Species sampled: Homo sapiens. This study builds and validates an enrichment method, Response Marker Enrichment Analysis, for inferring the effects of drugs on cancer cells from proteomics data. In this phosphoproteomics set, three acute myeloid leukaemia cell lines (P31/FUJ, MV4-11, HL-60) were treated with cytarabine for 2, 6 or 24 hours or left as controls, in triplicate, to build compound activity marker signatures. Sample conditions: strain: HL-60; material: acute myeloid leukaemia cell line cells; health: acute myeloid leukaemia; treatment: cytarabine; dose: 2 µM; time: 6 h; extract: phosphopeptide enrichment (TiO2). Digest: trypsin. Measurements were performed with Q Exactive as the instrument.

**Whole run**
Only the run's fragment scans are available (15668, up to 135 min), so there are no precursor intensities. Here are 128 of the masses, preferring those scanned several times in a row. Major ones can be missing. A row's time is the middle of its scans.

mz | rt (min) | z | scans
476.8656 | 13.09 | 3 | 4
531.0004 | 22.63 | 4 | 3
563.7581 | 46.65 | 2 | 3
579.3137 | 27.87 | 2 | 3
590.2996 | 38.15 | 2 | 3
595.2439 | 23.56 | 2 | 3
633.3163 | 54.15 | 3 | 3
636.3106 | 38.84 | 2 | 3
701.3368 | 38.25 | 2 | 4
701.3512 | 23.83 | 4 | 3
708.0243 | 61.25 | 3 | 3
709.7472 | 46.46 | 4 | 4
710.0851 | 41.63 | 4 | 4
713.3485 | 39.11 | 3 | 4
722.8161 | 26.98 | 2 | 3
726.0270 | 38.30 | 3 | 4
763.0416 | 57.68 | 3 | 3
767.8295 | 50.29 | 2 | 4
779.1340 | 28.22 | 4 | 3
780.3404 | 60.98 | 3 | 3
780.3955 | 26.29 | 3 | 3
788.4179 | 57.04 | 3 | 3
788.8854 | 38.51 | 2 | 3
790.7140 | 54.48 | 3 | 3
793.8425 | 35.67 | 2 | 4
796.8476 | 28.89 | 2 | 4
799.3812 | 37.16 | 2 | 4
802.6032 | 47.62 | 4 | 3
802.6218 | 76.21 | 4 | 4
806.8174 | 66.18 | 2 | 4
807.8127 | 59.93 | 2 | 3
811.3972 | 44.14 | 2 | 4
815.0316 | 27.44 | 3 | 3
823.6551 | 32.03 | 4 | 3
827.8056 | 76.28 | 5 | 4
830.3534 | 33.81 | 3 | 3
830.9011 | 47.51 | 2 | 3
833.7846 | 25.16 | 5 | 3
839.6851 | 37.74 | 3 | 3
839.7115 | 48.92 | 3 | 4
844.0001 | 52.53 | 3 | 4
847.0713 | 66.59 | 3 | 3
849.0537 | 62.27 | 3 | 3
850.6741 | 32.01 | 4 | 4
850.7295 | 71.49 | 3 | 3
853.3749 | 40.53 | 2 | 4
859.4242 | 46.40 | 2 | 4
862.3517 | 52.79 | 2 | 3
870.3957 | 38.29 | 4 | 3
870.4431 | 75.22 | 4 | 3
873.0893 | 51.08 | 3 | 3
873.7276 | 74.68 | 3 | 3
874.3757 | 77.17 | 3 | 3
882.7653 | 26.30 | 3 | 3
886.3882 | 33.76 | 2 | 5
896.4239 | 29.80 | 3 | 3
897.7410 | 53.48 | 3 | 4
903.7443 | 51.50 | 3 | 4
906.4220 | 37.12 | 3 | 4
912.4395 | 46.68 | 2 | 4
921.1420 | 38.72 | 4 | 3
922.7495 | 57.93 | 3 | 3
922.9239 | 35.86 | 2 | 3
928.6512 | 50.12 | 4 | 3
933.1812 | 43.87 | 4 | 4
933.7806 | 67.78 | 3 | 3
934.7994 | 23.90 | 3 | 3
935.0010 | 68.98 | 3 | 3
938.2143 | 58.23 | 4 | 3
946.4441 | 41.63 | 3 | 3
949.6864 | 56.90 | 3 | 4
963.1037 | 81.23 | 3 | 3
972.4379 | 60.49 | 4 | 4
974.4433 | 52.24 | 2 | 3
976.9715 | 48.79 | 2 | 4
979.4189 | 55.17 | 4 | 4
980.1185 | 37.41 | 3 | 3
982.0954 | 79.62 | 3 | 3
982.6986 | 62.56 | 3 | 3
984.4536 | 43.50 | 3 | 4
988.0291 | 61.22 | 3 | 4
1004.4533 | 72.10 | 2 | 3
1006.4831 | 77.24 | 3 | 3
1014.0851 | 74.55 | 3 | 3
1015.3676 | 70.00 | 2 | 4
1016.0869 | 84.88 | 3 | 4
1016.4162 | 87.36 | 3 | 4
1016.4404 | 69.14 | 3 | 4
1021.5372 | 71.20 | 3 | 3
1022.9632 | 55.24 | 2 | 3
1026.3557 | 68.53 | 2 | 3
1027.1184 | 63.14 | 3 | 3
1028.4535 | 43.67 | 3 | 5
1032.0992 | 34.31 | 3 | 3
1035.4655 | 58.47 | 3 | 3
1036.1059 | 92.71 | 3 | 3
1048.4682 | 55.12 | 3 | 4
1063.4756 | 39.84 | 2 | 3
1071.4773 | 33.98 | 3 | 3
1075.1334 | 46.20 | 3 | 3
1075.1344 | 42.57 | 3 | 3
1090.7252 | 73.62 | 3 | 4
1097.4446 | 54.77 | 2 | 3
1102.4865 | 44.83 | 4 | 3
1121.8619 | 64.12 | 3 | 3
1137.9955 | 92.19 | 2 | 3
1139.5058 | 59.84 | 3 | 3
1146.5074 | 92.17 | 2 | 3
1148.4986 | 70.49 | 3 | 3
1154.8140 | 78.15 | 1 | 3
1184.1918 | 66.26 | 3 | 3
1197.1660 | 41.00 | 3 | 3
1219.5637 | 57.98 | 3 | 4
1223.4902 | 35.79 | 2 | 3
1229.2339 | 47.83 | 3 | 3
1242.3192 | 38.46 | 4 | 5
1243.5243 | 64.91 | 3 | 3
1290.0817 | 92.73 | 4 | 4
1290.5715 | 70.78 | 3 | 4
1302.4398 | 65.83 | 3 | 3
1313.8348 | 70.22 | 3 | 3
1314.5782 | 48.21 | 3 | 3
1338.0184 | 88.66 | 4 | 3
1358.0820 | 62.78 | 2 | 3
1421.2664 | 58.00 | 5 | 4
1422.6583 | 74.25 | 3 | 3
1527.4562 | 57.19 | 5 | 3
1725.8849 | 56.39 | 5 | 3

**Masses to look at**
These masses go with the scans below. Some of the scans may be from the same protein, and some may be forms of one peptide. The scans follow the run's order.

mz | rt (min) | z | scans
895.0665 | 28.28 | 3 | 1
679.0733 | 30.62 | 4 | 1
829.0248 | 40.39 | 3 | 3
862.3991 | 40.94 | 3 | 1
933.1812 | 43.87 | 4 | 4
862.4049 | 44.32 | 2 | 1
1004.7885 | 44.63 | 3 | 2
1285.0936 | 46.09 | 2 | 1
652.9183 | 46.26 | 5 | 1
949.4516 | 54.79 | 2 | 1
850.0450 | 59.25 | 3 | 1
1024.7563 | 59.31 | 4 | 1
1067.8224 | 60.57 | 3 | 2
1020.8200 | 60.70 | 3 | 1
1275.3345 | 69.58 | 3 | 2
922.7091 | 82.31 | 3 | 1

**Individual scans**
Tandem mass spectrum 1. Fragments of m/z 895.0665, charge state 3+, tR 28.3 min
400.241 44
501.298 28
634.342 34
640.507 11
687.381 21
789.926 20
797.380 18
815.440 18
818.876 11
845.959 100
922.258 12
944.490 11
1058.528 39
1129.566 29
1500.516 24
Peak annotations:
687.381: y(6)+
815.440: y(7)+
944.490: y(8)+
1058.528: y(9)+
1129.566: y(10)+
Ranked matches:
1) SGT[Phospho]PPRQGSITS[Phospho]PQANEQSVTPQR (prob. 0.25)
2) S[Phospho]GTPPRQGSITS[Phospho]PQANEQSVTPQR (prob. 0.05)
3) S[Phospho]GT[Phospho]PPRQGSITSPQANEQSVTPQR (prob. 0.05)
4) SGT[Phospho]PPRQGS[Phospho]ITSPQANEQSVTPQR (prob. 0.05)
The fragments leave the site open.

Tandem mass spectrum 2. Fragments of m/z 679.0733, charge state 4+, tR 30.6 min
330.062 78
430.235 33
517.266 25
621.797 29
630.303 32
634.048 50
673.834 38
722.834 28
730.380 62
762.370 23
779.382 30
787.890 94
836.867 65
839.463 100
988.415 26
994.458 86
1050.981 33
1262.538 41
Peak annotations:
430.235: y(4)+
517.266: y(5)+
621.797: y(11)++
673.834: y(13)-H3PO4++
722.834: y(13)++
730.380: y(14)-H3PO4++
779.382: y(14)++
787.890: y(15)-H3PO4++
836.867: y(15)++
839.463: y(8)+
Ranked matches:
1) EKGPTTGEGALDLSDVHS[Phospho]PPKSPEGK (prob. 0.80)
2) EKGPTTGEGALDLS[Phospho]DVHSPPKSPEGK (prob. 0.05)
The fragments leave the site open.

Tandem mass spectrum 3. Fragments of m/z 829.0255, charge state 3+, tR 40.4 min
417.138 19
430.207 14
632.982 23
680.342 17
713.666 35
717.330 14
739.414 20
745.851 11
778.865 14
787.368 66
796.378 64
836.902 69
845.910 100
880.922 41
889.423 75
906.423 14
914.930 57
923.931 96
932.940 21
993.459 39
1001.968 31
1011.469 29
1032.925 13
Peak annotations:
430.207: b(4)+
680.342: b(6)+
717.330: b(13)++
745.851: b(14)++
787.368: b(15)-H2O++
796.378: b(15)++
836.902: b(16)-H2O++
845.910: b(16)++
880.922: b(17)-NH3++
889.423: b(17)++
923.931: b(18)-H2O++
932.940: b(18)++
1011.469: b(20)-NH3++
Ranked matches:
1) PGQFIHTNWTGHGGTVSSSSY[Phospho]NA (prob. 0.65)
2) PGQFIHTNWTGHGGTVSSSS[Phospho]YNA (prob. 0.10)
3) PGQFIHTNWTGHGGTVSSS[Phospho]SYNA (prob. 0.05)
The fragments leave the site open.

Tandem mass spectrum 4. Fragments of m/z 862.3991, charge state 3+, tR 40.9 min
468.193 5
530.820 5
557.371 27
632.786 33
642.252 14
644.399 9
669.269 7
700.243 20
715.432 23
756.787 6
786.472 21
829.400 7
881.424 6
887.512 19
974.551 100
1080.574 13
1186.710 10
Peak annotations:
557.371: y(5)+
644.399: y(6)+
700.243: b(13)++
715.432: y(7)+
756.787: b(14)++
786.472: y(8)+
887.512: y(9)+
974.551: y(10)+
1186.710: y(12)+
Ranked matches:
1) SSSSSSQPEHS[Phospho]AM[Oxidation]LVSTAASPSLIK (prob. 0.20)
2) SSSSSS[Phospho]QPEHSAM[Oxidation]LVSTAASPSLIK (prob. 0.15)
3) SSSSS[Phospho]SQPEHSAM[Oxidation]LVSTAASPSLIK (prob. 0.10)
4) SSSS[Phospho]SSQPEHSAM[Oxidation]LVSTAASPSLIK (prob. 0.10)
The fragments leave the site open.

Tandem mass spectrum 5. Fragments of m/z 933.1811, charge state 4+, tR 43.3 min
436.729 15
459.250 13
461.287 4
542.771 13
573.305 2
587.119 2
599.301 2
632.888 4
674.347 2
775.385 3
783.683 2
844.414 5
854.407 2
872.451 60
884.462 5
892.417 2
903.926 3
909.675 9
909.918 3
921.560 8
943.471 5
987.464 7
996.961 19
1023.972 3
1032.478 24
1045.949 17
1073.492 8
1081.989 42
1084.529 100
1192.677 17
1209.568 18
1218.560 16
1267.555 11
Peak annotations:
436.729: y(9)++
459.250: y(5)+
542.771: y(11)++
573.305: y(6)+
599.301: y(12)++
674.347: y(7)+
775.385: y(8)+
872.451: y(9)+
903.926: b(16)-H3PO4++
987.464: y(10)+
996.961: b(18)-H3PO4++
1032.478: y(30)+++
1045.949: b(18)++
1081.989: b(20)-H3PO4++
1084.529: y(11)+
Ranked matches:
1) KYTLENKEEGSLS[Phospho]DTEADAVSGQLPDPTTNPSAGK (prob. 0.30)
2) KYTLENKEEGS[Phospho]LSDTEADAVSGQLPDPTTNPSAGK (prob. 0.30)
3) KYT[Phospho]LENKEEGSLSDTEADAVSGQLPDPTTNPSAGK (prob. 0.15)
4) KYTLENKEEGSLSDT[Phospho]EADAVSGQLPDPTTNPSAGK (prob. 0.10)
The fragments leave the site open.

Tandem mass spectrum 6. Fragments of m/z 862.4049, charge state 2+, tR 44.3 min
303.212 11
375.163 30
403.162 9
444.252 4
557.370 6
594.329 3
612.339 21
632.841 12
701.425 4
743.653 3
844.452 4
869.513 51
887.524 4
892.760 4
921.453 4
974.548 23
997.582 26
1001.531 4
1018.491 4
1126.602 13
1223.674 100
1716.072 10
Peak annotations:
303.212: y(2)+
403.162: b(4)-H3PO4+
612.339: y(12)++
701.425: y(6)+
869.513: y(8)+
997.582: y(10)+
1126.602: y(11)+
1223.674: y(12)+
Ranked matches:
1) [Acetyl]-AGS[Phospho]YPEGAPAVLADKR (prob. 0.90)

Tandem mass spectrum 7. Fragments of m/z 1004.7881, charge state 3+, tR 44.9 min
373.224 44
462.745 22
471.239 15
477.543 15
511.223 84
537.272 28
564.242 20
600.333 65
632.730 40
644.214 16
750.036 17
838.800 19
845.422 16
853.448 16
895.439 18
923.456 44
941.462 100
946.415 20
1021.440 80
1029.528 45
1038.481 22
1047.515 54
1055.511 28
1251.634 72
Peak annotations:
373.224: y(3)+
471.239: y(9)++
564.242: b(6)+
845.422: b(9)+
923.456: y(9)-H2O+
941.462: y(9)+
1029.528: b(11)-H3PO4+
1038.481: y(10)-NH3+
1055.511: y(10)+
1251.634: y(12)+
Ranked matches:
1) HGGSPQPLATT[Phospho]PLS[Phospho]QEPVNPPSEASPTR (prob. 0.35)
2) HGGSPQPLAT[Phospho]TPLS[Phospho]QEPVNPPSEASPTR (prob. 0.15)
3) HGGS[Phospho]PQPLATTPLS[Phospho]QEPVNPPSEASPTR (prob. 0.15)
4) HGGSPQPLAT[Phospho]T[Phospho]PLSQEPVNPPSEASPTR (prob. 0.10)
The fragments leave the site open.

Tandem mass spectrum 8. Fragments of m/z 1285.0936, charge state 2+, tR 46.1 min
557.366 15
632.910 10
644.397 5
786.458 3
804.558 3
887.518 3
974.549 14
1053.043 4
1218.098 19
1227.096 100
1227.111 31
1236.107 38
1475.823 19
Peak annotations:
557.366: y(5)+
644.397: y(6)+
887.518: y(9)+
974.549: y(10)+
1236.107: prec-H3PO4++
1475.823: y(15)+
Ranked matches:
1) SSSSSS[Phospho]QPEHSAMLVSTAASPSLIK (prob. 0.15)
2) S[Phospho]SSSSSQPEHSAMLVSTAASPSLIK (prob. 0.15)
3) SS[Phospho]SSSSQPEHSAMLVSTAASPSLIK (prob. 0.15)
4) SSS[Phospho]SSSQPEHSAMLVSTAASPSLIK (prob. 0.15)
The fragments leave the site open.

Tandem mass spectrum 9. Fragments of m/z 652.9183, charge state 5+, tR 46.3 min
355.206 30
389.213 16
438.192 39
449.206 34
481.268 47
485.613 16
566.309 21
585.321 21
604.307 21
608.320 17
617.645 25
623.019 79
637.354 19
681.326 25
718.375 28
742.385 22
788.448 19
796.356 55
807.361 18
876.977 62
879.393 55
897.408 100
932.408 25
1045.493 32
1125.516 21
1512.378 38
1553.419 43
Peak annotations:
355.206: b(3)+
449.206: b(8)++
481.268: y(5)-H3PO4+
566.309: b(5)+
617.645: y(17)+++
681.326: b(6)+
742.385: y(14)-H3PO4++
796.356: b(7)+
876.977: y(17)-H3PO4++
879.393: b(8)-H2O+
897.408: b(8)+
1125.516: b(10)+
Ranked matches:
1) RPTPNDDTLDEGVGLVHSNIATEHIPS[Phospho]PAK (prob. 0.90)

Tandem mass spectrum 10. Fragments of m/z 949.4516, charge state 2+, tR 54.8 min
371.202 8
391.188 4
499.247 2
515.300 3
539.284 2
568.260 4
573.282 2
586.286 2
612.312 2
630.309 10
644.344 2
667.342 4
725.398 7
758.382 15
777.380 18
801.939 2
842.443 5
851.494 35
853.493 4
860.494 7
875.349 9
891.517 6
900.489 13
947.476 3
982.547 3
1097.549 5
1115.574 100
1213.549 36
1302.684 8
Peak annotations:
391.188: y(3)+
499.247: b(4)+
573.282: y(5)-H3PO4+
586.286: b(5)+
630.309: y(6)-H3PO4+
667.342: b(6)-H2O+
777.380: y(7)-H3PO4+
875.349: y(7)+
947.476: y(9)-H3PO4+
1115.574: y(11)-H3PO4+
1213.549: y(11)+
Ranked matches:
1) LEQQSVPAAVFGS[Phospho]LKED (prob. 0.99)

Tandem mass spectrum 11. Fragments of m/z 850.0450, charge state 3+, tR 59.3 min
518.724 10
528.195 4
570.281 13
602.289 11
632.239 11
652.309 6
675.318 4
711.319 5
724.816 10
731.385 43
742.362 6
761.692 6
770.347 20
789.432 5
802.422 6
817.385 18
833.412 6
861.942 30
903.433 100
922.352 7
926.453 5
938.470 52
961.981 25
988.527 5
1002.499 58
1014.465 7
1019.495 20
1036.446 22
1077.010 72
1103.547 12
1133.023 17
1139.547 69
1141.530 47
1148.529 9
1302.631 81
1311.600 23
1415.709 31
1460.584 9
Peak annotations:
528.195: b(5)-H3PO4+
570.281: y(9)++
731.385: y(5)+
817.385: prec-H3PO4+++
861.942: y(14)++
903.433: y(7)+
922.352: b(9)-H3PO4+
961.981: y(16)++
1002.499: y(8)+
1019.495: y(17)++
1077.010: y(18)++
1133.023: y(19)-NH3++
1141.530: y(19)++
1148.529: b(11)-H3PO4+
1302.631: y(10)+
1311.600: b(12)-H3PO4+
1415.709: y(11)+
Ranked matches:
1) S[Phospho]VEDDAEGHLIYHVGDWLQER (prob. 0.99)

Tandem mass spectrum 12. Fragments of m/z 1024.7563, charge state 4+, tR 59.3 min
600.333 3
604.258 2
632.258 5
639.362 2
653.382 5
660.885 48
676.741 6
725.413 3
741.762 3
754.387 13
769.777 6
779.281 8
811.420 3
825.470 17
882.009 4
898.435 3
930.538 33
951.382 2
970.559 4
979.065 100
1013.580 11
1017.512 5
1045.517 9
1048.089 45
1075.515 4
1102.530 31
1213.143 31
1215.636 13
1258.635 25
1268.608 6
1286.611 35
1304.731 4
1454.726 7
Peak annotations:
639.362: b(6)+
660.885: y(12)++
725.413: y(13)++
754.387: b(7)+
811.420: b(8)+
825.470: y(15)++
882.009: y(16)++
930.538: y(17)++
970.559: y(18)-NH3++
979.065: y(18)++
1013.580: y(19)-H2O++
1215.636: y(23)-NH3++
1258.635: y(24)-H2O++
1268.608: b(13)-H3PO4+
Ranked matches:
1) RGPLSQN[Deamidated]GS[Phospho]FGPSPVSGGEC[Carbamidomethyl]SPPLTVEPPVRPLSATLNR (prob. 0.70)
2) RGPLSQNGSFGPSPVSGGEC[Carbamidomethyl]S[Phospho]PPLTVEPPVRPLSATLNR selected as M+1 (prob. 0.15)

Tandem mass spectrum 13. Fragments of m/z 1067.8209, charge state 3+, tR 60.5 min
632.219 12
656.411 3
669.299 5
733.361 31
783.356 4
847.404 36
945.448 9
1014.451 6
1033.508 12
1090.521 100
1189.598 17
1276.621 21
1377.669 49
Peak annotations:
733.361: y(6)+
847.404: y(7)+
1014.451: b(10)+
1033.508: y(9)+
1090.521: y(10)+
1189.598: y(11)+
1276.621: y(12)+
1377.669: y(13)+
Ranked matches:
1) TEQGGAHFSVSS[Phospho]LAEGSVTSVGSVNPAENFR (prob. 0.30)
2) TEQGGAHFSVS[Phospho]SLAEGSVTSVGSVNPAENFR (prob. 0.25)
3) TEQGGAHFSVSSLAEGS[Phospho]VTSVGSVNPAENFR (prob. 0.15)
4) TEQGGAHFS[Phospho]VSSLAEGSVTSVGSVNPAENFR (prob. 0.10)
The fragments leave the site open.

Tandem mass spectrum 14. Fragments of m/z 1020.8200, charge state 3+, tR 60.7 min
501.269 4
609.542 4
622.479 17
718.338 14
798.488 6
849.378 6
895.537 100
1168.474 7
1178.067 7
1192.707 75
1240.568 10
Peak annotations:
501.269: y(4)+
798.488: y(7)+
895.537: y(8)+
1192.707: y(11)+
1240.568: b(11)-NH3+
Ranked matches:
1) KTQEQDEEVGLGT[Phospho]EEDPSLPALLTQPR (prob. 0.30)
2) KT[Phospho]QEQDEEVGLGTEEDPSLPALLTQPR (prob. 0.25)
The fragments leave the site open.

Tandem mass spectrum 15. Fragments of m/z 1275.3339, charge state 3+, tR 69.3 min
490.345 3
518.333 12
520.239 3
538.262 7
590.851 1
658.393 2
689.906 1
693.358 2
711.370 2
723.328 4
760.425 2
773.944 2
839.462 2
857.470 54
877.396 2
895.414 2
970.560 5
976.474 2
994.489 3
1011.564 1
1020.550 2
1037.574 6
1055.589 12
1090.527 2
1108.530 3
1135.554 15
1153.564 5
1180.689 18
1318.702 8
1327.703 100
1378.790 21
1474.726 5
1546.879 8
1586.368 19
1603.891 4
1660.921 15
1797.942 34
Peak annotations:
658.393: y(11)-NH3++
773.944: y(13)++
1546.879: y(13)+
1603.891: y(14)+
Ranked matches:
1) TS[Phospho]FLHLLHQNSFATGLTATVGVDFRVKTLLVDNK selected as M+1 (prob. 0.15)
2) T[Phospho]SFLHLLHQNSFATGLTATVGVDFRVKTLLVDNK selected as M+1 (prob. 0.10)
3) TSFLHLLHQNS[Phospho]FATGLTATVGVDFRVKTLLVDNK selected as M+1 (prob. 0.10)
4) TSFLHLLHQNSFAT[Phospho]GLTATVGVDFRVKTLLVDNK selected as M+1 (prob. 0.05)
The fragments leave the site open.

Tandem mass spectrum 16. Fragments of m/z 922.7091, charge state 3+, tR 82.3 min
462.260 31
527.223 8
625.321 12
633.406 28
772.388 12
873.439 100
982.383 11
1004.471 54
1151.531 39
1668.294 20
Peak annotations:
462.260: y(4)+
625.321: y(5)+
772.388: y(6)+
873.439: y(7)+
1004.471: y(8)+
1151.531: y(9)+
Ranked matches:
1) [Acetyl]-AASGES[Phospho]GTSGGGGSTEEAFMTFYSEVK (prob. 0.10)
2) [Acetyl]-AASGESGTSGGGGS[Phospho]TEEAFMTFYSEVK (prob. 0.10)
3) [Acetyl]-AASGESGTS[Phospho]GGGGSTEEAFMTFYSEVK (prob. 0.10)
4) [Acetyl]-AAS[Phospho]GESGTSGGGGSTEEAFMTFYSEVK (prob. 0.10)
The fragments leave the site open.

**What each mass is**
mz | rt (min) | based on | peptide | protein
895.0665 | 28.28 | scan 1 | SGT[Phospho]PPRQGSITS[Phospho]PQANEQSVTPQR (only a guess) | SRRM2, if the peptide is right
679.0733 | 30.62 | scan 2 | EKGPTTGEGALDLSDVHS[Phospho]PPKSPEGK (site uncertain) | CEP43
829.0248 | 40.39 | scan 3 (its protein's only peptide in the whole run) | PGQFIHTNWTGHGGTVSSSSY[Phospho]NA (uncertain) | PGD, if the peptide is right (rests on one peptide)
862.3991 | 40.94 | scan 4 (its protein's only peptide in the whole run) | SSSSSSQPEHS[Phospho]AM[Oxidation]LVSTAASPSLIK (only a guess) | TMPO, if the peptide is right (rests on one peptide)
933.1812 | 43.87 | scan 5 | KYTLENKEEGSLS[Phospho]DTEADAVSGQLPDPTTNPSAGK (site uncertain) | LRRC47
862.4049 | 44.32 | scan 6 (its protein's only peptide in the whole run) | [Acetyl]-AGS[Phospho]YPEGAPAVLADKR | METTL2A (rests on one peptide)
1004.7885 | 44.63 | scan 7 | HGGSPQPLATT[Phospho]PLS[Phospho]QEPVNPPSEASPTR (only a guess) | SRRM2, if the peptide is right
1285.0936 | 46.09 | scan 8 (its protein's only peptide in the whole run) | SSSSSS[Phospho]QPEHSAMLVSTAASPSLIK (only a guess) | TMPO, if the peptide is right (rests on one peptide)
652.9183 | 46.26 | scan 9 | RPTPNDDTLDEGVGLVHSNIATEHIPS[Phospho]PAK | HMGCS1
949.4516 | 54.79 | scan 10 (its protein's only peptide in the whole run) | LEQQSVPAAVFGS[Phospho]LKED | XAB2 (rests on one peptide)
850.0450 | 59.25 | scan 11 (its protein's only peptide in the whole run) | S[Phospho]VEDDAEGHLIYHVGDWLQER | CLK2 (rests on one peptide)
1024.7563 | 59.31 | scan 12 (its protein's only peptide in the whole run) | RGPLSQN[Deamidated]GS[Phospho]FGPSPVSGGEC[Carbamidomethyl]SPPLTVEPPVRPLSATLNR (modification uncertain) | MIA3 (rests on one peptide)
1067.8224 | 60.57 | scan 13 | TEQGGAHFSVSS[Phospho]LAEGSVTSVGSVNPAENFR (only a guess) | XRCC5, if the peptide is right
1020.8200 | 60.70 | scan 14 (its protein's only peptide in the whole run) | KTQEQDEEVGLGT[Phospho]EEDPSLPALLTQPR (only a guess) | POLR1A, if the peptide is right (rests on one peptide)
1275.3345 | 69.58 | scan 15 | TS[Phospho]FLHLLHQNSFATGLTATVGVDFRVKTLLVDNK selected as M+1 (only a guess) | RAB44, if the peptide is right
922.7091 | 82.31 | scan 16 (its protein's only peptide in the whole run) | [Acetyl]-AASGES[Phospho]GTSGGGGSTEEAFMTFYSEVK (only a guess) | DNAJC8, if the peptide is right (rests on one peptide)